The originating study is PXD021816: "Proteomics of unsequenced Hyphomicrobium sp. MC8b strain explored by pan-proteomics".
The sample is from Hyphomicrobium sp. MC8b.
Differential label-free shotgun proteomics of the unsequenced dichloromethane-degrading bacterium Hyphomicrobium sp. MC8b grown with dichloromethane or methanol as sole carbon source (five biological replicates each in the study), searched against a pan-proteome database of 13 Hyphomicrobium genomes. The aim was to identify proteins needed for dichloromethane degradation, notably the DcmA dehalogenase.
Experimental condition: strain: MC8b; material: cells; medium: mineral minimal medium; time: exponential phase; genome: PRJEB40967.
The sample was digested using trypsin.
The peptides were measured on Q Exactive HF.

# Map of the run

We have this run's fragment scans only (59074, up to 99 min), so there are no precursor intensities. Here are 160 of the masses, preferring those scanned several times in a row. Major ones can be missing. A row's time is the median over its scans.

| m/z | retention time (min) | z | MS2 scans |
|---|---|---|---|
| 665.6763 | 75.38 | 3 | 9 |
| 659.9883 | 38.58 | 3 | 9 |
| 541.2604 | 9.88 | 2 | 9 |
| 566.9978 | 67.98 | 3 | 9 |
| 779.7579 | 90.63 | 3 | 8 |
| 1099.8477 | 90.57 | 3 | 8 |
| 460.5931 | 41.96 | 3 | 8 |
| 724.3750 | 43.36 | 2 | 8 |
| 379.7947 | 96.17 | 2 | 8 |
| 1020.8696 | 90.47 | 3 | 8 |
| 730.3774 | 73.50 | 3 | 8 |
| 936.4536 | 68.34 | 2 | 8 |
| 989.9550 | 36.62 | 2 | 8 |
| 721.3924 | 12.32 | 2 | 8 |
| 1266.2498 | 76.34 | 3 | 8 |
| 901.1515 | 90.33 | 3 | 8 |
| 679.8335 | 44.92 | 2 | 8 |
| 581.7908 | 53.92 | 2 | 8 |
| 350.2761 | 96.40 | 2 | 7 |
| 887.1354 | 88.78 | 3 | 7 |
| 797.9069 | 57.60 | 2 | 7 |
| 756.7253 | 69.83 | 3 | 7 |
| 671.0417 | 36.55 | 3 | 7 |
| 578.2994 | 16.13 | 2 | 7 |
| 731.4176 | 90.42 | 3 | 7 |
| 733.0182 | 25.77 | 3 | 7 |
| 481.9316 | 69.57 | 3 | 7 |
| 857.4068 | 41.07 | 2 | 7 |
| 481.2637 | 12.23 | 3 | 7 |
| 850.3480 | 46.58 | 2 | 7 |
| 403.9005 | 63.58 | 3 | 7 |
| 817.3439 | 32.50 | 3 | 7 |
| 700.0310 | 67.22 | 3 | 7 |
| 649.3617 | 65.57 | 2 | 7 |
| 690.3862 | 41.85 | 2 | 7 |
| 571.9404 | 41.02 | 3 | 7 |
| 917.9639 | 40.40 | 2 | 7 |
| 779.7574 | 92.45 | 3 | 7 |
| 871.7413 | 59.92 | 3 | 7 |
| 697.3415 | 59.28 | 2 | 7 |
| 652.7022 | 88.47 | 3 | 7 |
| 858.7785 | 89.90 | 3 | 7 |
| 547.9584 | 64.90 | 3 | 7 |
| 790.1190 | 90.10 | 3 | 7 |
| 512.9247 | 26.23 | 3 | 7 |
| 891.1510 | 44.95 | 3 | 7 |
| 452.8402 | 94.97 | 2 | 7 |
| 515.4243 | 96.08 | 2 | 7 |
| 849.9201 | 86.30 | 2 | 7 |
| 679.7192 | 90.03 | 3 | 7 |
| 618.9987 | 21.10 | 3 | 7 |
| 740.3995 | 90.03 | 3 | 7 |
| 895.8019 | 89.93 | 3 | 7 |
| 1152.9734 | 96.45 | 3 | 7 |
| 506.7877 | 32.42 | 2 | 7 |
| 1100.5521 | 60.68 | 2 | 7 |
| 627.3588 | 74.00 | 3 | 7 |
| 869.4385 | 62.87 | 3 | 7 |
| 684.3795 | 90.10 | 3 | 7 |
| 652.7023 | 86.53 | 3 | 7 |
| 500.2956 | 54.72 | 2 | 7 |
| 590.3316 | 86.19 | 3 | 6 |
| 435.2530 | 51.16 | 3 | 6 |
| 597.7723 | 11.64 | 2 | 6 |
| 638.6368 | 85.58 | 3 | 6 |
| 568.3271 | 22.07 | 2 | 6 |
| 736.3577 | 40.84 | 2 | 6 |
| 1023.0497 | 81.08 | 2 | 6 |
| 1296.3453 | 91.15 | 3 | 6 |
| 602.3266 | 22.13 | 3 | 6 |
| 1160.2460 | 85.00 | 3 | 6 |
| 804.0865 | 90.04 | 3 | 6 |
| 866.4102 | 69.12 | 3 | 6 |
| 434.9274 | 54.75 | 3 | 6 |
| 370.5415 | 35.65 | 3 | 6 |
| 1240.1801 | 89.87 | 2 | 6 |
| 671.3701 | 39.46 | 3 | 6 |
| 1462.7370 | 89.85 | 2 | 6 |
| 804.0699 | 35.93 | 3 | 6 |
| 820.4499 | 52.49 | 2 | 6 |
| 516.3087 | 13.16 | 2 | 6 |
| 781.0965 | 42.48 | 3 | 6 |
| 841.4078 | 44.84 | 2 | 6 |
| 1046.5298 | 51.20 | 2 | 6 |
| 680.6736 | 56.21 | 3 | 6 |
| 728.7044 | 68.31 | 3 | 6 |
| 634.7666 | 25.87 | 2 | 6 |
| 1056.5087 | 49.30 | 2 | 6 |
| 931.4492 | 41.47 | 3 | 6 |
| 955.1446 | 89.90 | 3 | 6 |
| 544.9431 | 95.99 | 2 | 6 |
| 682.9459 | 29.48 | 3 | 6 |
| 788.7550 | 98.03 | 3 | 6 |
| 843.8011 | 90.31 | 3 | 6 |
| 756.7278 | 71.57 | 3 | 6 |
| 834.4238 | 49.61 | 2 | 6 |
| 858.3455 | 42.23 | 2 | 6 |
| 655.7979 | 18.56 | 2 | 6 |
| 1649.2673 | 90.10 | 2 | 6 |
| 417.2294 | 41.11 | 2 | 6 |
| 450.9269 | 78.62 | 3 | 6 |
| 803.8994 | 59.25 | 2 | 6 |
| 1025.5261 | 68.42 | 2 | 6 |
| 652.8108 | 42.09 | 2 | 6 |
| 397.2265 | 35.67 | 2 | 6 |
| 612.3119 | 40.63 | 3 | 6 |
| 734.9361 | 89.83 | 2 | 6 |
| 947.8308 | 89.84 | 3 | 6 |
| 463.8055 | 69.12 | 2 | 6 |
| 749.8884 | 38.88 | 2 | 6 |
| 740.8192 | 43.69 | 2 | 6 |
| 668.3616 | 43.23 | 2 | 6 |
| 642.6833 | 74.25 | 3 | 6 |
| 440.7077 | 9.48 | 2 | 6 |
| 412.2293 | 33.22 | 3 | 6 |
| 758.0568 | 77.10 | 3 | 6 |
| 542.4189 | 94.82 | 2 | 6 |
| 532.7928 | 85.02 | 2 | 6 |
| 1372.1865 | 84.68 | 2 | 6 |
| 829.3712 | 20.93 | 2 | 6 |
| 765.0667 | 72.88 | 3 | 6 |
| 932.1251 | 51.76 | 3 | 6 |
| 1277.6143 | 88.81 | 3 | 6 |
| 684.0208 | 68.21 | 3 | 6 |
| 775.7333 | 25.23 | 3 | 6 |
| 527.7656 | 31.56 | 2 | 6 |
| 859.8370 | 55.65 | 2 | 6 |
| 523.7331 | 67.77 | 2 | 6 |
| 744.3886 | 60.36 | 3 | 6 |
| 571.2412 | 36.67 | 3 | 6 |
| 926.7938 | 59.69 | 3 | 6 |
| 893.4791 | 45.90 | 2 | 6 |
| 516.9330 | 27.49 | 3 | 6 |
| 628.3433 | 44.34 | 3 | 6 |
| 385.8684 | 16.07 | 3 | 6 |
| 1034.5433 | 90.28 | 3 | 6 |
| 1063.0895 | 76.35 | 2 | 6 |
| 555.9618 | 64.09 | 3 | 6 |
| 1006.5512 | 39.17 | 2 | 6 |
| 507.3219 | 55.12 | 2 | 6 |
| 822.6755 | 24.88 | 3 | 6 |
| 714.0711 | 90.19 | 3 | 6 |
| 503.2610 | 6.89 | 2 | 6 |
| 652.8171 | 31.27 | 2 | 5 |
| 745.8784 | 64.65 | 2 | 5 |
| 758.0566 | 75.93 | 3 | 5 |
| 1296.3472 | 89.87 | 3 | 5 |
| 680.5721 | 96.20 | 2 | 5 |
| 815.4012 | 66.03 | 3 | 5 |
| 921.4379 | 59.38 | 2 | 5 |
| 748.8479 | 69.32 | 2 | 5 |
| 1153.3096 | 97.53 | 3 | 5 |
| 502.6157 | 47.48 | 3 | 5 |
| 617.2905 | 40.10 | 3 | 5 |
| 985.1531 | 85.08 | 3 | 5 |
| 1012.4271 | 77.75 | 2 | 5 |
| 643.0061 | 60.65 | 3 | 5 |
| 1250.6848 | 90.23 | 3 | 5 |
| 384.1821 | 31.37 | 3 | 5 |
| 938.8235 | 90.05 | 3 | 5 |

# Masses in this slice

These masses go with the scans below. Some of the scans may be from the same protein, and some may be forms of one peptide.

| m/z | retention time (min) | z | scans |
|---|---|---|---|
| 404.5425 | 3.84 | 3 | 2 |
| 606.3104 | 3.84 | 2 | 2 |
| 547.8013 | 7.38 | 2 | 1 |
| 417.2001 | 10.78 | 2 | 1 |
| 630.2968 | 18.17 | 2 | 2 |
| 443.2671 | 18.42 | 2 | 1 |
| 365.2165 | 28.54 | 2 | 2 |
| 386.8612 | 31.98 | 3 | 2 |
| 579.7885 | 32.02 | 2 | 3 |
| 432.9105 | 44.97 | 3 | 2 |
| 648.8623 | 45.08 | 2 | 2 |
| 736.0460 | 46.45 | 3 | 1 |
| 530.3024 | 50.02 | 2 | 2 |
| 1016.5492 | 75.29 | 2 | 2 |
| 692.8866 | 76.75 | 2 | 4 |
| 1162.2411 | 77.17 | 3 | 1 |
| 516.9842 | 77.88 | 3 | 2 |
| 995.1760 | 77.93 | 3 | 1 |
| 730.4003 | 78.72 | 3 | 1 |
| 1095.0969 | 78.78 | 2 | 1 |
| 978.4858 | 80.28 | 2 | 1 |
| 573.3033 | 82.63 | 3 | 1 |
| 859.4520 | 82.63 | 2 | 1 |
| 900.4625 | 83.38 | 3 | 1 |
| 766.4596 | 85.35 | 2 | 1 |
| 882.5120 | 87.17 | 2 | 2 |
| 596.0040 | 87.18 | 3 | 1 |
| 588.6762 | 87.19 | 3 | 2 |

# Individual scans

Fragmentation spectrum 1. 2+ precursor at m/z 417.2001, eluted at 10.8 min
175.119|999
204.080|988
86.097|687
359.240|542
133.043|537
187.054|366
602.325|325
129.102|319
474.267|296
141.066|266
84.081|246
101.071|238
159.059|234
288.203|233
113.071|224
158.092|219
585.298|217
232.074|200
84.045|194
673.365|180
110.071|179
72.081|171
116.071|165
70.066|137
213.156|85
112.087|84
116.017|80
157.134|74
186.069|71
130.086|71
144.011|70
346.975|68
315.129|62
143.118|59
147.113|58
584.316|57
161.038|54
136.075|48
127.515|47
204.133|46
What each peak is: y1 +R = 175.119; y2 +I = 288.203; y3 +A = 359.240; y4 +D = 474.267; y5 +Q = 602.325; y6 +A = 673.365; b2 +C[+57.0215]A = 232.074; y1-NH3 = 158.092; y5-H2O = 584.316; y5-NH3 = 585.298; a1 = 133.043; a2 = 204.080; int(AQD) = 315.129; imm. Q-NH3 = 84.045; imm. L/I = 86.097; imm. Q = 101.071; imm. R-NH3 = 112.087
Peptide candidates: {"C[+57.0215]AQDAIR": "secure, 99%"}
Protein: Phosphoenolpyruvate carboxylase (SAMN04488557_3110, A0A1I7NRU6, Hyphomicrobium facile)

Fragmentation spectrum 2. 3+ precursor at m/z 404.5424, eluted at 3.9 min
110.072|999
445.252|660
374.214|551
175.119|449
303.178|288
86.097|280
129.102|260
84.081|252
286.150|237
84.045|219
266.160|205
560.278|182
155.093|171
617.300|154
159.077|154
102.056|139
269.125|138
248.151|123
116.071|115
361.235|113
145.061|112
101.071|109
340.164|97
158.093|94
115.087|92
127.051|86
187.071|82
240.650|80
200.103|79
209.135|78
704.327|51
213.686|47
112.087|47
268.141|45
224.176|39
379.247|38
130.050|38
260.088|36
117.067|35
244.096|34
What each peak is: y1 +R = 175.119; y2 +Q = 303.178; y3 +A = 374.214; y4 +A = 445.252; y5 +D = 560.278; y6 +G = 617.300; y7 +S = 704.327; b2 +HK = 266.160; b3 +L = 379.247; y1-NH3 = 158.093; y2-NH3 = 286.150; b2-H2O = 248.151; b3-H2O = 361.235; int(SG-CO) = 117.067; int(SG-H2O) = 127.051; int(SG) = 145.061; int(DA-CO) = 159.077; int(DA) = 187.071; int(AQ) = 200.103; int(SGD) = 260.088; imm. E-H2O = 84.045; imm. K-NH3 = 84.081; imm. L/I = 86.097; imm. Q = 101.071; imm. E = 102.056; imm. H = 110.072; imm. R-NH3 = 112.087
Peptide candidates: {"HKLESGDAAQR": "secure, 99%"}
Protein: Phosphoenolpyruvate carboxylase (SAMN04488557_3110, A0A1I7NRU6, Hyphomicrobium facile)

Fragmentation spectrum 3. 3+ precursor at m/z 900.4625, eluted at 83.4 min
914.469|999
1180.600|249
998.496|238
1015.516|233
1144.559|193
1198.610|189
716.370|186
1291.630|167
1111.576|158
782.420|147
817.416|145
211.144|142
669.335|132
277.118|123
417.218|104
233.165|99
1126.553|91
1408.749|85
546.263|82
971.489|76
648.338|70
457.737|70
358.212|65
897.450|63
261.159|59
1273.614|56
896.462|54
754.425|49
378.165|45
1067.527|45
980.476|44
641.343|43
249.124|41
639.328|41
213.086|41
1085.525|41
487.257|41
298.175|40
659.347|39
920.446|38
What each peak is: no ion series assigned
Peptide candidates: no confident match

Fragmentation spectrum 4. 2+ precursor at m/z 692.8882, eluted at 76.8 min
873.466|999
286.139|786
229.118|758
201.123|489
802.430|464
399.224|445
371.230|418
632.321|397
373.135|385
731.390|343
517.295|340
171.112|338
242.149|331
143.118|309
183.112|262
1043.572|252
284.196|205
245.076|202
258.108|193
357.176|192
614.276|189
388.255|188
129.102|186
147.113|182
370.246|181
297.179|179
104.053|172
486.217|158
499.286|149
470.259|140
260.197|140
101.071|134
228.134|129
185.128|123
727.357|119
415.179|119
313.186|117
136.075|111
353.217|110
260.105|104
What each peak is: y1 +K = 147.113; y2 +I = 260.197; y3 +Q = 388.255; y4 +E = 517.295; y5 +D = 632.321; y6 +V = 731.390; y7 +A = 802.430; y8 +A = 873.466; y10 +GI = 1043.572; b2 +LD = 229.118; b4 +LG = 399.224; y1-H2O = 129.102; y3-H2O = 370.246; y3-NH3 = 371.230; y4-H2O = 499.286; a2 = 201.123; int(LG-CO) = 143.118; int(LG) = 171.112; int(IA) = 185.128; int(QI) = 242.149; int(DE) = 245.076; int(EQ) = 258.108; int(LGI) = 284.196; int(DLG) = 286.139; int(GIAA) = 313.186; int(AAVD) = 357.176; int(DEQ) = 373.135; int(AVDE) = 415.179; int(DEQI) = 486.217; imm. Q = 101.071
Peptide candidates: {"LDLGIAAVDEQIK": "secure, 99%"}
Protein: Phosphoenolpyruvate carboxylase (SAMN04488557_3110, A0A1I7NRU6, Hyphomicrobium facile)

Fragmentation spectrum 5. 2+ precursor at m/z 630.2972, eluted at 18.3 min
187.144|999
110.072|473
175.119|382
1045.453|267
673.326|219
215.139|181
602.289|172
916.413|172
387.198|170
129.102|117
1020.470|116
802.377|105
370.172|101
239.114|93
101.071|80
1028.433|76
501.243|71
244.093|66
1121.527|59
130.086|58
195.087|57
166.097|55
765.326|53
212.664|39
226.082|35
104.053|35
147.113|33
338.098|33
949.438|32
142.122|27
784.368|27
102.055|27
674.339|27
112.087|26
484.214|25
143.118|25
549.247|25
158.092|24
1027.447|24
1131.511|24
What each peak is: no ion series assigned
Peptide candidates: none found

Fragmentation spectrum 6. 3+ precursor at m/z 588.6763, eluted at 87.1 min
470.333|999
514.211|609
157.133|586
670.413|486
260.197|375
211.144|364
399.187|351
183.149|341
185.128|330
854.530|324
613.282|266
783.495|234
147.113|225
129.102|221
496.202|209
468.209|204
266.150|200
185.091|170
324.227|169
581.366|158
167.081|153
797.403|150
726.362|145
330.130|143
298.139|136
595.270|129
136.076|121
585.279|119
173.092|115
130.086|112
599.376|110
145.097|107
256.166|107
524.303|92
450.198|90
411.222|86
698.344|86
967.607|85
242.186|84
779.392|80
What each peak is: y1 +K = 147.113; y2 +L = 260.197; y4 +PI = 470.333; y5 +E = 599.376; y6 +A = 670.413; y7 +L = 783.495; y8 +A = 854.530; b2 +LA = 185.128; b8 = 797.403; y1-H2O = 129.102; y1-NH3 = 130.086; y2-H2O = 242.186; y5-H2O = 581.366; b8-H2O = 779.392; a2 = 157.133; int(PS-H2O) = 167.081; int(PI-CO) = 183.149; int(PS) = 185.091; int(PI) = 211.144; int(ALA) = 256.166; int(AEP) = 298.139; int(PIL) = 324.227; int(VDD) = 330.130; int(PSVD) = 399.187; int(LAEP) = 411.222; int(PSVDD) = 514.211; int(PSVDDV) = 613.282
Peptide candidates: {"LAPSVDDVIALAEPILK": "secure, 99%"}
Protein: a variant or close relative of MoxR-like ATPase (SAMN04488557_0914, A0A1I7N067, Hyphomicrobium facile)

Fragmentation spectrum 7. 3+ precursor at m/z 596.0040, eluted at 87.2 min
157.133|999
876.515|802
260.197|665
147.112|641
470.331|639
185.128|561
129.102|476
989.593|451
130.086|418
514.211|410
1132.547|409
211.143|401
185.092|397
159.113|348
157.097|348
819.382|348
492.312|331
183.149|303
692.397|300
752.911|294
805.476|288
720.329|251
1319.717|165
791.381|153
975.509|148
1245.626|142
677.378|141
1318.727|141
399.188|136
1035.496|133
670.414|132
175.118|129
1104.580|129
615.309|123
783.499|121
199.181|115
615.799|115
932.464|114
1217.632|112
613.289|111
Compared with scan 6, the neutral mass is about 21.98 Da heavier. Recurring here: scan 6's b2, y1, y2 and y4. Shifted by that mass: scan 6's y6 to 692.397, y7 to 805.476, y8 to 876.515.
What each peak is: y1 +K = 147.112; y2 +L = 260.197; y4 +PI = 470.331; y6 +AE[+21.9819] = 692.397; y7 +L = 805.476; y8 +A = 876.515; y9 +I = 989.593; y12 +DDV = 1318.727; y14^2 +SV = 752.911; b2 +LA = 185.128; y1-H2O = 129.102; y1-NH3 = 130.086; a2 = 157.133; int(PS-CO) = 157.097; int(PI-CO) = 183.149; int(PS) = 185.092; int(PI) = 211.143; int(PSVD) = 399.188; int(PSVDD) = 514.211
Peptide candidates: {"LAPSVDDVIALAEPILK with a sodium ion in place of a proton (+21.982 Da); the site is not settled": "probable, 90%"}
Protein: a variant or close relative of MoxR-like ATPase (SAMN04488557_0914, A0A1I7N067, Hyphomicrobium facile)

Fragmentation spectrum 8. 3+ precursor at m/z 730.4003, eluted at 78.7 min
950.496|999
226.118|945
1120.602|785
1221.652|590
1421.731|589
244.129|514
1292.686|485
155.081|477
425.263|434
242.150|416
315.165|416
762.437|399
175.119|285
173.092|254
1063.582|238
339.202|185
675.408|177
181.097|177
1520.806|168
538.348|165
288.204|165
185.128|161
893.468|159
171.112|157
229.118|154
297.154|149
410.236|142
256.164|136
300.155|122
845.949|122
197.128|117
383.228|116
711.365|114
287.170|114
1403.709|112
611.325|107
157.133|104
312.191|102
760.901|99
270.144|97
What each peak is: y1 +R = 175.119; y2 +L = 288.204; y3 +H = 425.263; y4 +I = 538.348; y5 +H = 675.408; y6 +S = 762.437; y7 +M = 893.468; y8 +G = 950.496; y9 +L = 1063.582; y10 +G = 1120.602; y11 +T = 1221.652; y11^2 = 611.325; y12 +A = 1292.686; y13 +E = 1421.731; y13^2 = 711.365; y14 +V = 1520.806; y14^2 = 760.901; y16^2 +GL = 845.949; b2 +AT = 173.092; b3 +A = 244.129; b4 +A = 315.165; y13-H2O = 1403.709; b2-H2O = 155.081; b3-H2O = 226.118; b4-H2O = 297.154; b5-H2O = 410.236; a4 = 287.170; int(AL-CO) = 157.133; int(GL) = 171.112; int(AL) = 185.128; int(VE) = 229.118; int(LAG) = 242.150; int(AAL) = 256.164; int(VEA) = 300.155
Peptide candidates: {"ATAALAGLVEATGLGMSHIHLR": "secure, 99%"}
Protein: Phosphoenolpyruvate carboxylase (SAMN04488557_3110, A0A1I7NRU6, Hyphomicrobium facile)

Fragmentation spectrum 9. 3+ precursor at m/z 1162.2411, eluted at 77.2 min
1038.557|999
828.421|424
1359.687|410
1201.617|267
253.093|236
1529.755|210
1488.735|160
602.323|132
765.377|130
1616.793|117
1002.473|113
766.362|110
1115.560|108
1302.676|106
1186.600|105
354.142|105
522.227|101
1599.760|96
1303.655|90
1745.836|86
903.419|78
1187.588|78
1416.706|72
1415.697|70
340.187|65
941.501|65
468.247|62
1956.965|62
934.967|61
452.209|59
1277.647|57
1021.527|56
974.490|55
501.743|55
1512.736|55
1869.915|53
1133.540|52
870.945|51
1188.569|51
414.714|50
What each peak is: y5 = 602.323; y7 +PE = 828.421; y7^2 = 414.714; y8 +L = 941.501; y9 +P = 1038.557; y10 +Y = 1201.617; y11 +T = 1302.676; y12 +G = 1359.687; y13 +E = 1488.735; y14 +Q = 1616.793; y15 +E = 1745.836; b2 +HD = 253.093; b3 +T = 354.142; b5 +PA = 522.227; b8 +PFH = 903.419; b8^2 = 452.209; b9 +V = 1002.473; b9^2 = 501.743; b10 +L = 1115.560; b11 +A = 1186.600; b13 +TQ = 1415.697; b14 +N = 1529.755; b14^2 = 765.377; b17^2 +PLE = 934.967; y9-NH3 = 1021.527; y14-NH3 = 1599.760; b14-NH3 = 1512.736; b21-H2O^2 = 1133.540; a9 = 974.490; int(PLE) = 340.187; int(PLEQ) = 468.247; b13 isotope = 1416.706
Peptide candidates: {"HDTPAPFHVLATQNPLEQEGTYPLPEAQLDR": "secure, 99%"}
Protein: MoxR-like ATPase (SAMN04488557_0914, A0A1I7N067, Hyphomicrobium facile)

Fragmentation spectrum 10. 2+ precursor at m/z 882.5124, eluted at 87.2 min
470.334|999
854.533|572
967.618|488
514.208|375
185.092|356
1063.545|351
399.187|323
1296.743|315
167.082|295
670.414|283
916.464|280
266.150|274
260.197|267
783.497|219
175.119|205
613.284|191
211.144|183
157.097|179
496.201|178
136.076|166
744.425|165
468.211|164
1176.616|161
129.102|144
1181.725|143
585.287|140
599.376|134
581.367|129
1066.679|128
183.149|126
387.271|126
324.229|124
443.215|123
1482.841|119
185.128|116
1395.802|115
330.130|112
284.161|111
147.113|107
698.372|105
Same neutral mass as scan 6, at another charge and at about the same time. Recurring here: scan 6's b2, y1, y2, y4, y5, y6, y7 and y8.
What each peak is: y1 +K = 147.113; y2 +L = 260.197; y4 +PI = 470.334; y5 +E = 599.376; y6 +A = 670.414; y7 +L = 783.497; y8 +A = 854.533; y9 +I = 967.618; y10 +V = 1066.679; y11 +D = 1181.725; y12 +D = 1296.743; y13 +V = 1395.802; y14 +S = 1482.841; b2 +LA = 185.128; y1-H2O = 129.102; y5-H2O = 581.367; int(PS-CO) = 157.097; int(PS-H2O) = 167.082; int(PI-CO) = 183.149; int(PS) = 185.092; int(PI) = 211.144; int(PSV-H2O) = 266.150; int(PSV) = 284.161; int(PIL) = 324.229; int(VDD) = 330.130; int(PSVD) = 399.187; int(DDVI) = 443.215; int(PSVDDV) = 613.284
Peptide candidates: {"LAPSVDDVIALAEPILK": "secure, 99%"}
Protein: a variant or close relative of MoxR-like ATPase (SAMN04488557_0914, A0A1I7N067, Hyphomicrobium facile)

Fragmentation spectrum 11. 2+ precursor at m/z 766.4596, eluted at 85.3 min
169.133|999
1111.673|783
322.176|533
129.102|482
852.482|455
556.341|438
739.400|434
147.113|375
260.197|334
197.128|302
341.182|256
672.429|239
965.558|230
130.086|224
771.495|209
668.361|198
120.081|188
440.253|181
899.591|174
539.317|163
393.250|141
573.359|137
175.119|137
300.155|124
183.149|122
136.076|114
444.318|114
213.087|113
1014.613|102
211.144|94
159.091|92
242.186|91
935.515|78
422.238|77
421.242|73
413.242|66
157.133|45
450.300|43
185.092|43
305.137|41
What each peak is: y1 +K = 147.113; y2 +L = 260.197; y4 +AI = 444.318; y5 +E = 573.359; y6 +V = 672.429; y7 +V = 771.495; y8 +K = 899.591; y8^2 = 450.300; y9 +D = 1014.613; y10 +P = 1111.673; y10^2 = 556.341; b3 +[-17.0265]-QIP = 322.176; b4 +V = 421.242; y1-H2O = 129.102; y1-NH3 = 130.086; y2-H2O = 242.186; b8-NH3^2 = 422.238; a2 = 197.128; a4 = 393.250; int(IP-CO) = 183.149; int(PD-CO) = 185.092; int(IP) = 211.144; int(PD) = 213.087; int(VEA) = 300.155; int(PDK) = 341.182; int(VEAI) = 413.242; int(VPDK) = 440.253; int(PDKVV) = 539.317; int(PDKVVE) = 668.361
Peptide candidates: {"[-17.0265]-QIPVPDKVVEAILK": "secure, 99%"}
Protein: MoxR-like ATPase (SAMN04488557_0914, A0A1I7N067, Hyphomicrobium facile)

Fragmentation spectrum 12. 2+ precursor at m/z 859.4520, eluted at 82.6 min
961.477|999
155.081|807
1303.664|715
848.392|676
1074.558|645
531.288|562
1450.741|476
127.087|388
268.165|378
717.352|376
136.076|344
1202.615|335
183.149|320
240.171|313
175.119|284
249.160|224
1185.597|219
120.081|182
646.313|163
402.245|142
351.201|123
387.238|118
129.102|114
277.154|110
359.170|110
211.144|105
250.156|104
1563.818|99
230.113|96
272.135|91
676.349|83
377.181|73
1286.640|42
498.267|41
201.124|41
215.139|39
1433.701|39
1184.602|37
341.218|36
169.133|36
What each peak is: y1 +R = 175.119; y3 +IN = 402.245; y4 +E = 531.288; y5 +D = 646.313; y6 +A = 717.352; y7 +M = 848.392; y8 +L = 961.477; y9 +L = 1074.558; y10 +Q = 1202.615; y11 +T = 1303.664; y12 +F = 1450.741; y13 +I = 1563.818; b2 +GP = 155.081; b3 +I = 268.165; y2-NH3 = 272.135; y10-H2O = 1184.602; y10-NH3 = 1185.597; y11-NH3 = 1286.640; y12-NH3 = 1433.701; b3-H2O = 250.156; b5-H2O = 498.267; a2 = 127.087; a3 = 240.171; int(PI-CO) = 183.149; int(PI) = 211.144; int(TQ) = 230.113; int(FTQ-H2O) = 359.170; int(FTQ) = 377.181; imm. F = 120.081
Peptide candidates: {"GPIFTQLLMADEINR": "secure, 99%"}
Protein: MoxR-like ATPase (SAMN04488557_0914, A0A1I7N067, Hyphomicrobium facile)

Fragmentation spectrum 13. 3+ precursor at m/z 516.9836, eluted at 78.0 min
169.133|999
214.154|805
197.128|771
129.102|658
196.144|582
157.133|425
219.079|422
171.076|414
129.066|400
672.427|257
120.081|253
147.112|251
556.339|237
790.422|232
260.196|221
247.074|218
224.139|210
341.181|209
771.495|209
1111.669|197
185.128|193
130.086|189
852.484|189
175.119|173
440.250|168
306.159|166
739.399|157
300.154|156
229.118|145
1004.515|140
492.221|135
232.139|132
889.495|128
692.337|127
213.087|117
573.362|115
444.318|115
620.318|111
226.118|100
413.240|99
Relative to scan 11, the neutral mass is about 17.02 Da heavier. Recurring here: that scan's y1, y2, y4, y5, y6, y7, y10 and y10^2.
What each peak is: y1 +K = 147.112; y2 +L = 260.196; y4 +AI = 444.318; y5 +E = 573.362; y6 +V = 672.427; y7 +V = 771.495; y10 +PDK = 1111.669; y10^2 = 556.339; y1-H2O = 129.102; y1-NH3 = 130.086; b2-H2O = 224.139; a2 = 214.154; int(VEA) = 300.154; int(PDK) = 341.181; int(VEAI) = 413.240; int(VPDK) = 440.250
Peptide candidates: {"QIPVPDKVVEAILK": "secure, 99%"}
Protein: MoxR-like ATPase (SAMN04488557_0914, A0A1I7N067, Hyphomicrobium facile)
Probably co-isolated: DMAIIDVGLKMEGR [z=3] - y1 = 175.119; y2 = 232.139; b2 = 247.074; y4 = 492.221; y5 = 620.318; y7 = 790.422; y8 = 889.495; y9 = 1004.515

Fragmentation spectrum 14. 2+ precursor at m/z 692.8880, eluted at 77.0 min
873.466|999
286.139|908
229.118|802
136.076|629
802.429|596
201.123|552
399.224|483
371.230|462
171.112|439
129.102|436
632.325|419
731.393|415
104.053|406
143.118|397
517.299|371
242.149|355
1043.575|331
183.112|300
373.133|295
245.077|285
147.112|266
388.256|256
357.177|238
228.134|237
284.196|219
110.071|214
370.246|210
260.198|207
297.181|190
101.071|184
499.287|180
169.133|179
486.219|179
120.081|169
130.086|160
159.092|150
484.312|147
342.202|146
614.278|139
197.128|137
Same precursor as scan 4 and at about the same time. Shared peaks include that scan's y2, y3, y4, y5, y6, y7, y8 and y10.
What each peak is: y1 +K = 147.112; y2 +I = 260.198; y3 +Q = 388.256; y4 +E = 517.299; y5 +D = 632.325; y6 +V = 731.393; y7 +A = 802.429; y8 +A = 873.466; y10 +GI = 1043.575; b2 +LD = 229.118; b3 +L = 342.202; b4 +G = 399.224; y1-H2O = 129.102; y1-NH3 = 130.086; y3-H2O = 370.246; y3-NH3 = 371.230; y4-H2O = 499.287; a2 = 201.123; int(LG-CO) = 143.118; int(LG) = 171.112; int(QI) = 242.149; int(DE) = 245.077; int(LGI) = 284.196; int(DLG) = 286.139; int(AAVD) = 357.177; int(DEQ) = 373.133; int(DEQI) = 486.219; imm. Q = 101.071
Peptide candidates: {"LDLGIAAVDEQIK": "secure, 99%"}
Protein: Phosphoenolpyruvate carboxylase (SAMN04488557_3110, A0A1I7NRU6, Hyphomicrobium facile)

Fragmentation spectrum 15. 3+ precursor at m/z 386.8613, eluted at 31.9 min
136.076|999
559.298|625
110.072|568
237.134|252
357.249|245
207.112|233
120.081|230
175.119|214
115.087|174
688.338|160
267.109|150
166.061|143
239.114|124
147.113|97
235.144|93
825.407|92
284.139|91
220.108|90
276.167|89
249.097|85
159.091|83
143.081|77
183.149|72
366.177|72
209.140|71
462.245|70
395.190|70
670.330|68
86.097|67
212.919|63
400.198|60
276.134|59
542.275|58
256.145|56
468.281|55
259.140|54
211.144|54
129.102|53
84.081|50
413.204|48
What each peak is: y1 +R = 175.119; y2 +T = 276.167; y3 +W = 462.245; y4 +P = 559.298; y5 +E = 688.338; y6 +H = 825.407; y6^2 = 413.204; y2-NH3 = 259.140; y4-NH3 = 542.275; y5-H2O = 670.330; a2 = 207.112; int(VH-CO) = 209.140; int(VH) = 237.134; int(HE-CO) = 239.114; int(HE-H2O) = 249.097; int(PW-CO) = 256.145; int(HE) = 267.109; int(PW) = 284.139; int(VHE) = 366.177; int(YVH) = 400.198; imm. H = 110.072; imm. Y = 136.076; imm. W = 159.091
Peptide candidates: {"AYVHEPWTR": "secure, 99%"}
Protein: Phosphoenolpyruvate carboxylase (SAMN04488557_3110, A0A1I7NRU6, Hyphomicrobium facile)

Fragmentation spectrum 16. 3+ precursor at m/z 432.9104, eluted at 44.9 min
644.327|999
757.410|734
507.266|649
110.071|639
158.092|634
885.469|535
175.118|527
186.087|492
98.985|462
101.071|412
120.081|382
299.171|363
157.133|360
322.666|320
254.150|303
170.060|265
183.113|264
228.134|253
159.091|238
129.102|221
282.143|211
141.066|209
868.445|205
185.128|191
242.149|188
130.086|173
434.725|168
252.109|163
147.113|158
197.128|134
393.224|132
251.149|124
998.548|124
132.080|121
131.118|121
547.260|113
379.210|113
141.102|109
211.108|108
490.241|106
What each peak is: y1 +R = 175.118; y3 +AF = 393.224; y4 +N = 507.266; y5 +H = 644.327; y5^2 = 322.666; y6 +L = 757.410; y6^2 = 379.210; y7 +Q = 885.469; y8 +L = 998.548; b2 +IN = 228.134; b3 +A = 299.171; y1-NH3 = 158.092; y4-NH3 = 490.241; y7-NH3 = 868.445; y7-NH3^2 = 434.725; b2-NH3 = 211.108; b3-NH3 = 282.143; int(AL-CO) = 157.133; int(AL) = 185.128; int(NA) = 186.087; int(LQ) = 242.149; int(LH) = 251.149; int(HN) = 252.109; imm. Q = 101.071; imm. H = 110.071; imm. F = 120.081
Peptide candidates: {"INALQLHNAFR": "secure, 99%"}
Protein: Phosphoenolpyruvate carboxylase (SAMN04488557_3110, A0A1I7NRU6, Hyphomicrobium facile)

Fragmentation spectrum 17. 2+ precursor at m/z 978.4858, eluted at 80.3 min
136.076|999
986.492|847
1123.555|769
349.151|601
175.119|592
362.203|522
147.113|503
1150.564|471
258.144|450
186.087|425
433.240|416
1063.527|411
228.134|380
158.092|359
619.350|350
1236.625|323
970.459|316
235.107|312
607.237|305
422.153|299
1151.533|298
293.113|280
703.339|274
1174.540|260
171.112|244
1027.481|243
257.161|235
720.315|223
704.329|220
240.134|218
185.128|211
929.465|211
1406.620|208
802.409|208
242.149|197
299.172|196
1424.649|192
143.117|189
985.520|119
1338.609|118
What each peak is: y1 +K = 147.113; y3 +SQ = 362.203; y4 +A = 433.240; y6 +SV = 619.350; y8 +FY = 929.465; y9 +G = 986.492; y10 +H = 1123.555; y11 +L = 1236.625; b2 +NA = 186.087; b3 +Y = 349.151; b5 +EE = 607.237; b6 +L = 720.315; b8 +LH = 970.459; b9 +G = 1027.481; b10 +F = 1174.540; b12 +YS = 1424.649; y2-H2O = 257.161; y2-NH3 = 258.144; b12-H2O = 1406.620; a2 = 158.092; int(VA-CO) = 143.117; int(VA) = 171.112; int(AY) = 235.107; int(YE) = 293.113; int(YEE) = 422.153; imm. Y = 136.076
Peptide candidates: {"NAYEELLHGFYSVASQK": "probable, 90%"}
Protein: Phosphoenolpyruvate carboxylase (SAMN04488557_3110, A0A1I7NRU6, Hyphomicrobium facile)

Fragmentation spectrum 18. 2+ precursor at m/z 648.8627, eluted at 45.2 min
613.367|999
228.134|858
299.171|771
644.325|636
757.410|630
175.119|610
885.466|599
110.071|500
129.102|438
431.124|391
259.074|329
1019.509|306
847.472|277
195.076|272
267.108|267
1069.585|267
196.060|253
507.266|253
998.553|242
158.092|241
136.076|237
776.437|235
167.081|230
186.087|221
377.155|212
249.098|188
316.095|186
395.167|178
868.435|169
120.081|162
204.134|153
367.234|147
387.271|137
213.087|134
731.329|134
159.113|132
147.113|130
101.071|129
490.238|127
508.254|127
The same neutral mass as scan 16, in a different charge state and at about the same time. Recurring here: that scan's b2, b3, y1, y4, y5, y6, y7 and y8.
What each peak is: y1 +R = 175.119; y4 +NAF = 507.266; y5 +H = 644.325; y6 +L = 757.410; y7 +Q = 885.466; y8 +L = 998.553; y9 +A = 1069.585; b2 +IN = 228.134; b3 +A = 299.171; y1-NH3 = 158.092; y4-NH3 = 490.238; y7-NH3 = 868.435; int(NA) = 186.087; imm. Q = 101.071; imm. H = 110.071; imm. F = 120.081
Peptide candidates: {"INALQLHNAFR": "secure, 99%"}
Protein: Phosphoenolpyruvate carboxylase (SAMN04488557_3110, A0A1I7NRU6, Hyphomicrobium facile)

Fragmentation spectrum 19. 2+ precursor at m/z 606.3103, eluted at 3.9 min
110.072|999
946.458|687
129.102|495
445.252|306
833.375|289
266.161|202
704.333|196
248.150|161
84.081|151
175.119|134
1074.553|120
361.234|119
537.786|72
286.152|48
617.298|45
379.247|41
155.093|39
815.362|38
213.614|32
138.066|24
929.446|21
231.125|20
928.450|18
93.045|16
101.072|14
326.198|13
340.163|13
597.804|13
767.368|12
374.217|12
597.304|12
Same neutral mass as scan 2, in a different charge state and at about the same time. Recurring here: that scan's b2, b3, y1, y3, y4, y6 and y7.
What each peak is: y1 +R = 175.119; y3 +AQ = 374.217; y4 +A = 445.252; y6 +GD = 617.298; y7 +S = 704.333; y8 +E = 833.375; y9 +L = 946.458; y10 +K = 1074.553; y10^2 = 537.786; b2 +HK = 266.161; b3 +L = 379.247; b7 = 767.368; y2-NH3 = 286.152; y8-H2O = 815.362; y9-H2O = 928.450; b2-H2O = 248.150; b3-H2O = 361.234; parent-H2O^2 = 597.304; imm. K-NH3 = 84.081; imm. Q = 101.072; imm. H = 110.072; parent-H2O^2 isotope = 597.804; y9-H2O isotope = 929.446
Peptide candidates: {"HKLESGDAAQR": "secure, 99%"}
Protein: Phosphoenolpyruvate carboxylase (SAMN04488557_3110, A0A1I7NRU6, Hyphomicrobium facile)

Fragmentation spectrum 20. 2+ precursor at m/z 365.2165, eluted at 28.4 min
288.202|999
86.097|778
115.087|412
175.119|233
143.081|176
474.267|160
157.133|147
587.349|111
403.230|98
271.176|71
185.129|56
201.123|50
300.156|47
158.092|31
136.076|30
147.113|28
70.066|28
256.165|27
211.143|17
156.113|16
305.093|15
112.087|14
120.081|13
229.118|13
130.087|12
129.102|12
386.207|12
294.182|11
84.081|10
What each peak is: y1 +R = 175.119; y2 +I = 288.202; y3 +D = 403.230; y4 +A = 474.267; y5 +L = 587.349; y5^2 = 294.182; b2 +AA = 143.081; b3 +L = 256.165; y1-NH3 = 158.092; y2-NH3 = 271.176; y3-NH3 = 386.207; a2 = 115.087; int(AL-CO) = 157.133; int(AL) = 185.129; int(DI-CO) = 201.123; int(DI) = 229.118; int(LAD) = 300.156; imm. L/I = 86.097; imm. R-NH3 = 112.087
Peptide candidates: {"AALADIR": "secure, 98%"}
Protein: a variant or close relative of Phosphoenolpyruvate carboxylase (SAMN04488557_3110, A0A1I7NRU6, Hyphomicrobium facile)

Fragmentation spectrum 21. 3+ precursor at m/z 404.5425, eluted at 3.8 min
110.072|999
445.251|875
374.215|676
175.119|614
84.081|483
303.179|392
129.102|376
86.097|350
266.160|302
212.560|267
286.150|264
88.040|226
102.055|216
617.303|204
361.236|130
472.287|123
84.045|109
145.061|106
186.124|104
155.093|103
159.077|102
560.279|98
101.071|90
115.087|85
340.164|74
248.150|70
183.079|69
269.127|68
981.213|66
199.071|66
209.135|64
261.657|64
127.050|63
The same precursor as scan 2 and at about the same time. The peaks in common include scan 2's b2, y1, y2, y3, y4, y5 and y6.
What each peak is: y1 +R = 175.119; y2 +Q = 303.179; y3 +A = 374.215; y4 +A = 445.251; y5 +D = 560.279; y6 +G = 617.303; b2 +HK = 266.160; y2-NH3 = 286.150; b2-H2O = 248.150; b3-H2O = 361.236; int(SG-H2O) = 127.050; int(SG) = 145.061; imm. E-H2O = 84.045; imm. K-NH3 = 84.081; imm. L/I = 86.097; imm. D = 88.040; imm. Q = 101.071; imm. E = 102.055; imm. H = 110.072
Peptide candidates: {"HKLESGDAAQR": "secure, 99%"}
Protein: Phosphoenolpyruvate carboxylase (SAMN04488557_3110, A0A1I7NRU6, Hyphomicrobium facile)

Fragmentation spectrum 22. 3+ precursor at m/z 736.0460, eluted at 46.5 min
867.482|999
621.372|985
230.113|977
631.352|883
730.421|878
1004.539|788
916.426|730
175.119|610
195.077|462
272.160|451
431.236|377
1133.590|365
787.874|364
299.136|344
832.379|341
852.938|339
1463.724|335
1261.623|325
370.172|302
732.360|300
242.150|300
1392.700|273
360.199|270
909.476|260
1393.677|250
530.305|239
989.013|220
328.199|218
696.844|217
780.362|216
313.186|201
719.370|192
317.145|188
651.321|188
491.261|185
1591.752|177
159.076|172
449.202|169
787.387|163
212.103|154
What each peak is: y1 +R = 175.119; y3 +GQ = 360.199; y4 +A = 431.236; y5 +V = 530.305; y6 +T = 631.352; y7 +V = 730.421; y8 +H = 867.482; y9 +H = 1004.539; y10 +E = 1133.590; y12^2 +MQ = 696.844; y13 +A = 1463.724; y13^2 = 732.360; y15^2 +LQ = 852.938; y16^2 +L = 909.476; b2 +TQ = 230.113; b3 +S = 317.145; y14-H2O^2 = 787.387; y14-NH3^2 = 787.874; b2-H2O = 212.103; b3-H2O = 299.136; b4-H2O = 370.172; int(SA) = 159.076; int(LQ) = 242.150; int(SAL) = 272.160; int(LQA) = 313.186
Peptide candidates: {"TQSALLQAMQEHHVTVAGQR selected as M+1": "secure, 99%"}
Protein: MoxR-like ATPase (SAMN04488557_0914, A0A1I7N067, Hyphomicrobium facile)

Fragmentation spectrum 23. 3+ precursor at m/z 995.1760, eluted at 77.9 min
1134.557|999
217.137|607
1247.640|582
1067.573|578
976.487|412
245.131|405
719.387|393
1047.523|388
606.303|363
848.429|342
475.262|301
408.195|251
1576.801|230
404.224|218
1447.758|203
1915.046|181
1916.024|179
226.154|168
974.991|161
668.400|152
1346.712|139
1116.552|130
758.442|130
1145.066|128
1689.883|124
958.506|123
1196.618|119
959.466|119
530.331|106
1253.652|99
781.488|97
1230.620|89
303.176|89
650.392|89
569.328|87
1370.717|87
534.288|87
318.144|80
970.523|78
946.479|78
What each peak is: y2 +QR = 303.176; y3 +T = 404.224; y4 +A = 475.262; y13 = 1447.758; y14 +E = 1576.801; y15 +L = 1689.883; y17 +PK = 1915.046; b2 +ML = 245.131; b3 +Y = 408.195; b21-NH3^2 = 1116.552; a2 = 217.137
Peptide candidates: {"MLYATTGTETPKLEAVISAQE[+14.0157]LM[+15.9949]ATQR": "outside chance, 30%", "none of these": "favoured, 70%"}
Protein: MoxR-like ATPase (SAMN04488557_0914, A0A1I7N067, Hyphomicrobium facile), if the peptide is right

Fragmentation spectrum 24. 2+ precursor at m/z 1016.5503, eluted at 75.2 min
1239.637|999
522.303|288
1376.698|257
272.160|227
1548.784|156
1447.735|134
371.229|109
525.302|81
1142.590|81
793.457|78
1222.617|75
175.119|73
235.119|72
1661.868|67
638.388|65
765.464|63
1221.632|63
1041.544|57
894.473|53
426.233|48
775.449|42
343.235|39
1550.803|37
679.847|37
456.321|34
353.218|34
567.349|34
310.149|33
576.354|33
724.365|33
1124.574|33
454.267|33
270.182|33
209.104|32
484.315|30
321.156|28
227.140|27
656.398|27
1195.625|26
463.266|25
What each peak is: y1 +R = 175.119; y4 +ALY = 522.303; y6 +SD = 724.365; y8 +GL = 894.473; y9 +F = 1041.544; y10 +T = 1142.590; y11 +P = 1239.637; y12 +H = 1376.698; y13 +A = 1447.735; y14 +T = 1548.784; y15 +L = 1661.868; b3 +TGI = 272.160; b4 +V = 371.229; b5 +L = 484.315; b7 +TA = 656.398; b8 +H = 793.457; y2-NH3 = 321.156; y10-H2O = 1124.574; y11-H2O = 1221.632; y11-NH3 = 1222.617; y12-H2O^2 = 679.847; b4-H2O = 353.218; b6-H2O = 567.349; b7-H2O = 638.388; b8-H2O = 775.449; a4 = 343.235; a5 = 456.321; a8 = 765.464; int(AH) = 209.104; int(HP) = 235.119; int(GIV) = 270.182; int(TAH) = 310.149
Peptide candidates: {"TGIVLTAHPTFGLSDALYR": "secure, 99%"}
Protein: Phosphoenolpyruvate carboxylase (SAMN04488557_3110, A0A1I7NRU6, Hyphomicrobium facile)

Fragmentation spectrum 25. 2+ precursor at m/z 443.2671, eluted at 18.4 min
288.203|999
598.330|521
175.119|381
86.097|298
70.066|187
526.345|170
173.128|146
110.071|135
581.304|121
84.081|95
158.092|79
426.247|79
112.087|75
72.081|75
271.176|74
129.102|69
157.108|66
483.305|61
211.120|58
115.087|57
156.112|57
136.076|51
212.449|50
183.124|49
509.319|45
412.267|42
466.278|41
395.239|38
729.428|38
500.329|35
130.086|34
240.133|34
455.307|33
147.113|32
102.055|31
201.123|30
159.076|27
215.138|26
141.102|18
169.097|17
Relative to scan 20, the neutral mass is about 156.10 Da heavier. Recurring here: scan 20's y1 and y2. Moved by the same mass: that scan's b3 to 412.267 (b4 here).
What each peak is: y1 +R = 175.119; y2 +I = 288.203; y7 = 729.428; b4 = 412.267; b5 +A = 483.305; b6 +D = 598.330; y1-H2O = 157.108; y1-NH3 = 158.092; y2-NH3 = 271.176; b2-NH3 = 211.120; b4-NH3 = 395.239; b5-NH3 = 466.278; b6-NH3 = 581.304; a5 = 455.307; imm. L/I = 86.097; imm. R-NH3 = 112.087
Peptide candidates: {"RAALADIR": "secure, 98%"}
Protein: a variant or close relative of Phosphoenolpyruvate carboxylase (SAMN04488557_3110, A0A1I7NRU6, Hyphomicrobium facile)

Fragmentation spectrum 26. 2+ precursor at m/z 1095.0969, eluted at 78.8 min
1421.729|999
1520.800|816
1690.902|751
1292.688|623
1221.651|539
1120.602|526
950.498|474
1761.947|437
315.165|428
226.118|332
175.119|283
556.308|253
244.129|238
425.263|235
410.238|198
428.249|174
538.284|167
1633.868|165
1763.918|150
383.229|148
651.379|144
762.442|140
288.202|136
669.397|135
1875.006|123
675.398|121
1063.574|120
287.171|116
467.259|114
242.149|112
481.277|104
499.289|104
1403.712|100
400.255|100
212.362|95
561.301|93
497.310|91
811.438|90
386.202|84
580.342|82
Same neutral mass as scan 8, in a different charge state and at about the same time. Recurring here: that scan's y6, y8, y9, y10, y11, y12, y13 and y14.
What each peak is: y1 +R = 175.119; y2 +L = 288.202; y3 +H = 425.263; y5 +HI = 675.398; y6 +S = 762.442; y8 +GM = 950.498; y9 +L = 1063.574; y10 +G = 1120.602; y11 +T = 1221.651; y12 +A = 1292.688; y13 +E = 1421.729; y14 +V = 1520.800; y15 +L = 1633.868; y16 +G = 1690.902; y17 +A = 1761.947; y18 +L = 1875.006; b3 +ATA = 244.129; b4 +A = 315.165; b5 +L = 428.249; b6 +A = 499.289; b7 +G = 556.308; b8 +L = 669.397; y13-H2O = 1403.712; b3-H2O = 226.118; b5-H2O = 410.238; b6-H2O = 481.277; b8-H2O = 651.379; a4 = 287.171; a5 = 400.255; int(LAG) = 242.149
Peptide candidates: {"ATAALAGLVEATGLGMSHIHLR": "secure, 99%"}
Protein: Phosphoenolpyruvate carboxylase (SAMN04488557_3110, A0A1I7NRU6, Hyphomicrobium facile)

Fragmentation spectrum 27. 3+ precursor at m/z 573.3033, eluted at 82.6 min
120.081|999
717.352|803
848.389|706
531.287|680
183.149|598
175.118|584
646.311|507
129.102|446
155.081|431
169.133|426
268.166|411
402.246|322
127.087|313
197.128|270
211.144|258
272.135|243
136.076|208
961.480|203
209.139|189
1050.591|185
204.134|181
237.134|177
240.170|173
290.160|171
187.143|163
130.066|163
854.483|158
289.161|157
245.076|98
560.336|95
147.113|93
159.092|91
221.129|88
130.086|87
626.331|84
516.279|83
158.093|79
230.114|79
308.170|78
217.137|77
Same neutral mass as scan 12, at another charge and at about the same time. The peaks in common include that scan's b3, y1, y3, y4, y5, y6, y7 and y8.
What each peak is: y1 +R = 175.118; y2 +N = 289.161; y3 +I = 402.246; y4 +E = 531.287; y5 +D = 646.311; y6 +A = 717.352; y7 +M = 848.389; y8 +L = 961.480; b2 +GP = 155.081; b3 +I = 268.166; b5 +FT = 516.279; y1-NH3 = 158.093; y2-NH3 = 272.135; b6-H2O = 626.331; a2 = 127.087; a3 = 240.170; int(PI-CO) = 183.149; int(PI) = 211.144; int(TQ) = 230.114; int(DE) = 245.076; imm. F = 120.081
Peptide candidates: {"GPIFTQLLMADEINR": "secure, 99%"}
Protein: MoxR-like ATPase (SAMN04488557_0914, A0A1I7N067, Hyphomicrobium facile)

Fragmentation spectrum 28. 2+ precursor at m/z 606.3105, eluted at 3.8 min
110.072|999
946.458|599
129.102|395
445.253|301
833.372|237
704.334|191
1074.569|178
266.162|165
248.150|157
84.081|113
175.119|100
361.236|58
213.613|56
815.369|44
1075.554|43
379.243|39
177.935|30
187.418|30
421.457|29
The same precursor as scan 19 and at about the same time. The peaks in common include that scan's b2, b3, y1, y4, y7, y8, y9 and y10.
What each peak is: y1 +R = 175.119; y4 +AAQ = 445.253; y7 +SGD = 704.334; y8 +E = 833.372; y9 +L = 946.458; y10 +K = 1074.569; b2 +HK = 266.162; b3 +L = 379.243; y8-H2O = 815.369; b2-H2O = 248.150; b3-H2O = 361.236; imm. K-NH3 = 84.081; imm. H = 110.072
Peptide candidates: {"HKLESGDAAQR": "secure, 99%"}
Protein: Phosphoenolpyruvate carboxylase (SAMN04488557_3110, A0A1I7NRU6, Hyphomicrobium facile)

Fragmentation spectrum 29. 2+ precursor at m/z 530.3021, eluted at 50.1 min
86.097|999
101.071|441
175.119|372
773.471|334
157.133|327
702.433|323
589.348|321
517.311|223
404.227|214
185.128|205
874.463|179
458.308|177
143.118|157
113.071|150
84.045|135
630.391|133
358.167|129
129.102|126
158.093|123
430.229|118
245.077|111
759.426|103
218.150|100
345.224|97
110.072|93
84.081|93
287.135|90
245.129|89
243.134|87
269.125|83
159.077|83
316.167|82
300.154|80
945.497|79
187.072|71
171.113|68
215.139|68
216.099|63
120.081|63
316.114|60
What each peak is: y1 +R = 175.119; y3 +AV = 345.224; y4 +L = 458.308; y5 +M = 589.348; y6 +L = 702.433; y7 +A = 773.471; b2 +AS = 159.077; b3 +Q = 287.135; y1-NH3 = 158.093; b3-H2O = 269.125; int(AV-CO) = 143.118; int(AL-CO) = 157.133; int(AV) = 171.113; int(AL) = 185.128; int(SQ) = 216.099; int(ALM) = 316.167; imm. Q-NH3 = 84.045; imm. L/I = 86.097; imm. Q = 101.071
Peptide candidates: {"ASQALMLAVR": "secure, 99%"}
Protein: MoxR-like ATPase (SAMN04488557_0914, A0A1I7N067, Hyphomicrobium facile)

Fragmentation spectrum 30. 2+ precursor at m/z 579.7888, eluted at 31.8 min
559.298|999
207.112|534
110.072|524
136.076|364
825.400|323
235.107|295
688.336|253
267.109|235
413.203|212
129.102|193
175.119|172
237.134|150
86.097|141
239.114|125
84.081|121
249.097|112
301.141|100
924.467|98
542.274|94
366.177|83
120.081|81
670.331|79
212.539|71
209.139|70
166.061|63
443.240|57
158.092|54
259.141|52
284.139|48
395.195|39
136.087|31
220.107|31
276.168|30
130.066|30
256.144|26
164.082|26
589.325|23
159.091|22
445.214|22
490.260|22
Same neutral mass as scan 15, at another charge and at about the same time. Shared peaks include that scan's y1, y2, y4, y5, y6 and y6^2.
What each peak is: y1 +R = 175.119; y2 +T = 276.168; y4 +PW = 559.298; y5 +E = 688.336; y6 +H = 825.400; y6^2 = 413.203; y7 +V = 924.467; b2 +AY = 235.107; y1-NH3 = 158.092; y2-NH3 = 259.141; y4-NH3 = 542.274; y5-H2O = 670.331; a2 = 207.112; int(VH-CO) = 209.139; int(VH) = 237.134; int(HE-CO) = 239.114; int(HE-H2O) = 249.097; int(PW-CO) = 256.144; int(HE) = 267.109; int(PW) = 284.139; int(VHE) = 366.177; imm. H = 110.072; imm. Y = 136.076; imm. W = 159.091
Peptide candidates: {"AYVHEPWTR": "secure, 99%"}
Protein: Phosphoenolpyruvate carboxylase (SAMN04488557_3110, A0A1I7NRU6, Hyphomicrobium facile)

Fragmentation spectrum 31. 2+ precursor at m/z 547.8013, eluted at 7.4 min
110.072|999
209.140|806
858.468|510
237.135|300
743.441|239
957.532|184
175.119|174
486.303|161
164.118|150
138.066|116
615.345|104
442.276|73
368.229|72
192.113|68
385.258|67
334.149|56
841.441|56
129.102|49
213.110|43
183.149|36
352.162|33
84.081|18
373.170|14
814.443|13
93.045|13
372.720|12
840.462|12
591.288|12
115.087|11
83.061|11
What each peak is: y1 +R = 175.119; y3 +PI = 385.258; y4 +T = 486.303; y5 +E = 615.345; y6 +K = 743.441; y7 +D = 858.468; y8 +V = 957.532; b2 +HV = 237.135; b3 +D = 352.162; y3-NH3 = 368.229; y7-H2O = 840.462; y7-NH3 = 841.441; b3-H2O = 334.149; b5-H2O = 591.288; a2 = 209.140; int(DKE) = 373.170; imm. K-NH3 = 84.081; imm. H = 110.072
Peptide candidates: {"HVDKETPIR": "secure, 99%"}
Protein: Phosphoenolpyruvate carboxylase (SAMN04488557_3110, A0A1I7NRU6, Hyphomicrobium facile)

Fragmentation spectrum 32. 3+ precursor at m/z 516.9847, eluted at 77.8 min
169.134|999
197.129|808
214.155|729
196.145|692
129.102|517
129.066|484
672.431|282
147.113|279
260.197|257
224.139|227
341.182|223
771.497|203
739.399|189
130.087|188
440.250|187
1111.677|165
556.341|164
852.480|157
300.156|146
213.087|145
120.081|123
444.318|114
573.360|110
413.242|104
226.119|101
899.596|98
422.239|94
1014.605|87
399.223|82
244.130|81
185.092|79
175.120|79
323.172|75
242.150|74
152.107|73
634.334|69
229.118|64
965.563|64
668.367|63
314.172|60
The same precursor as scan 13 and at about the same time. The peaks in common include that scan's y1, y2, y4, y5, y6, y7, y10 and y10^2.
What each peak is: y1 +K = 147.113; y2 +L = 260.197; y4 +AI = 444.318; y5 +E = 573.360; y6 +V = 672.431; y7 +V = 771.497; y8 +K = 899.596; y10 +PD = 1111.677; y10^2 = 556.341; b2 +QI = 242.150; y1-H2O = 129.102; y1-NH3 = 130.087; b2-H2O = 224.139; a2 = 214.155; int(VEA) = 300.156; int(EAI) = 314.172; int(PDK) = 341.182; int(VVEA) = 399.223; int(VEAI) = 413.242; int(VPDK) = 440.250
Peptide candidates: {"QIPVPDKVVEAILK": "secure, 99%"}
Protein: MoxR-like ATPase (SAMN04488557_0914, A0A1I7N067, Hyphomicrobium facile)

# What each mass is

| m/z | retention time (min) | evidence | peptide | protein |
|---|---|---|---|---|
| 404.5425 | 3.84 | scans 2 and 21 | HKLESGDAAQR | Phosphoenolpyruvate carboxylase (A0A1I7NRU6) |
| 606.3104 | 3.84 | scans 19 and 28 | HKLESGDAAQR | Phosphoenolpyruvate carboxylase (A0A1I7NRU6) |
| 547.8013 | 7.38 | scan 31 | HVDKETPIR | Phosphoenolpyruvate carboxylase (A0A1I7NRU6) |
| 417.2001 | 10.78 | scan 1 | C[+57.0215]AQDAIR | Phosphoenolpyruvate carboxylase (A0A1I7NRU6) |
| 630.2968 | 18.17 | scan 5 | unassigned | - |
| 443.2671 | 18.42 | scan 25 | RAALADIR | a variant or close relative of Phosphoenolpyruvate carboxylase (A0A1I7NRU6) |
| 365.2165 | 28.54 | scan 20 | AALADIR | a variant or close relative of Phosphoenolpyruvate carboxylase (A0A1I7NRU6) |
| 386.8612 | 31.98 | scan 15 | AYVHEPWTR | Phosphoenolpyruvate carboxylase (A0A1I7NRU6) |
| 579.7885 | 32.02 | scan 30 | AYVHEPWTR | Phosphoenolpyruvate carboxylase (A0A1I7NRU6) |
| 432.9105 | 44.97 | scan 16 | INALQLHNAFR | Phosphoenolpyruvate carboxylase (A0A1I7NRU6) |
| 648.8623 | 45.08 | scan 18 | INALQLHNAFR | Phosphoenolpyruvate carboxylase (A0A1I7NRU6) |
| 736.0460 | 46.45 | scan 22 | TQSALLQAMQEHHVTVAGQR selected as M+1 | MoxR-like ATPase (A0A1I7N067) |
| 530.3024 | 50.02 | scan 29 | ASQALMLAVR | MoxR-like ATPase (A0A1I7N067) |
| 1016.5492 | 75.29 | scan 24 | TGIVLTAHPTFGLSDALYR | Phosphoenolpyruvate carboxylase (A0A1I7NRU6) |
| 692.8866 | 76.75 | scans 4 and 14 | LDLGIAAVDEQIK | Phosphoenolpyruvate carboxylase (A0A1I7NRU6) |
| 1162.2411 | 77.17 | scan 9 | HDTPAPFHVLATQNPLEQEGTYPLPEAQLDR | MoxR-like ATPase (A0A1I7N067) |
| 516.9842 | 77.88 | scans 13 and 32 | QIPVPDKVVEAILK | MoxR-like ATPase (A0A1I7N067) |
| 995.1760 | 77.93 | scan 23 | MLYATTGTETPKLEAVISAQE[+14.0157]LM[+15.9949]ATQR (only a guess) | MoxR-like ATPase (A0A1I7N067), if the peptide is right |
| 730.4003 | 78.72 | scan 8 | ATAALAGLVEATGLGMSHIHLR | Phosphoenolpyruvate carboxylase (A0A1I7NRU6) |
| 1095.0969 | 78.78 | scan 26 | ATAALAGLVEATGLGMSHIHLR | Phosphoenolpyruvate carboxylase (A0A1I7NRU6) |
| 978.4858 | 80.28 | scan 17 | NAYEELLHGFYSVASQK | Phosphoenolpyruvate carboxylase (A0A1I7NRU6) |
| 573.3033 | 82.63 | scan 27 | GPIFTQLLMADEINR | MoxR-like ATPase (A0A1I7N067) |
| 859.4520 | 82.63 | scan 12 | GPIFTQLLMADEINR | MoxR-like ATPase (A0A1I7N067) |
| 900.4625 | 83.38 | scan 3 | unassigned | - |
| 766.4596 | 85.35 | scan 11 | [-17.0265]-QIPVPDKVVEAILK | MoxR-like ATPase (A0A1I7N067) |
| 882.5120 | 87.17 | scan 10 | LAPSVDDVIALAEPILK | a variant or close relative of MoxR-like ATPase (A0A1I7N067) |
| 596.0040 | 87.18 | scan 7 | LAPSVDDVIALAEPILK and a sodium ion in place of a proton (+21.982 Da), position not fixed by the fragments | a variant or close relative of MoxR-like ATPase (A0A1I7N067) |
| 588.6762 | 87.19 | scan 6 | LAPSVDDVIALAEPILK | a variant or close relative of MoxR-like ATPase (A0A1I7N067) |

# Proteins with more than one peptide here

- Scans 1, 2, 4, 8, 14, 15, 16, 17, 18, 19, 20, 21, 24, 25, 26, 28, 30 and 31: 11 peptides of Phosphoenolpyruvate carboxylase (SAMN04488557_3110, A0A1I7NRU6, Hyphomicrobium facile) or of its close relatives.
- Scans 6, 7, 9, 10, 11, 12, 13, 22, 27, 29 and 32: 6 peptides of MoxR-like ATPase (SAMN04488557_0914, A0A1I7N067, Hyphomicrobium facile) or of its close relatives. Scan 23 may belong here too.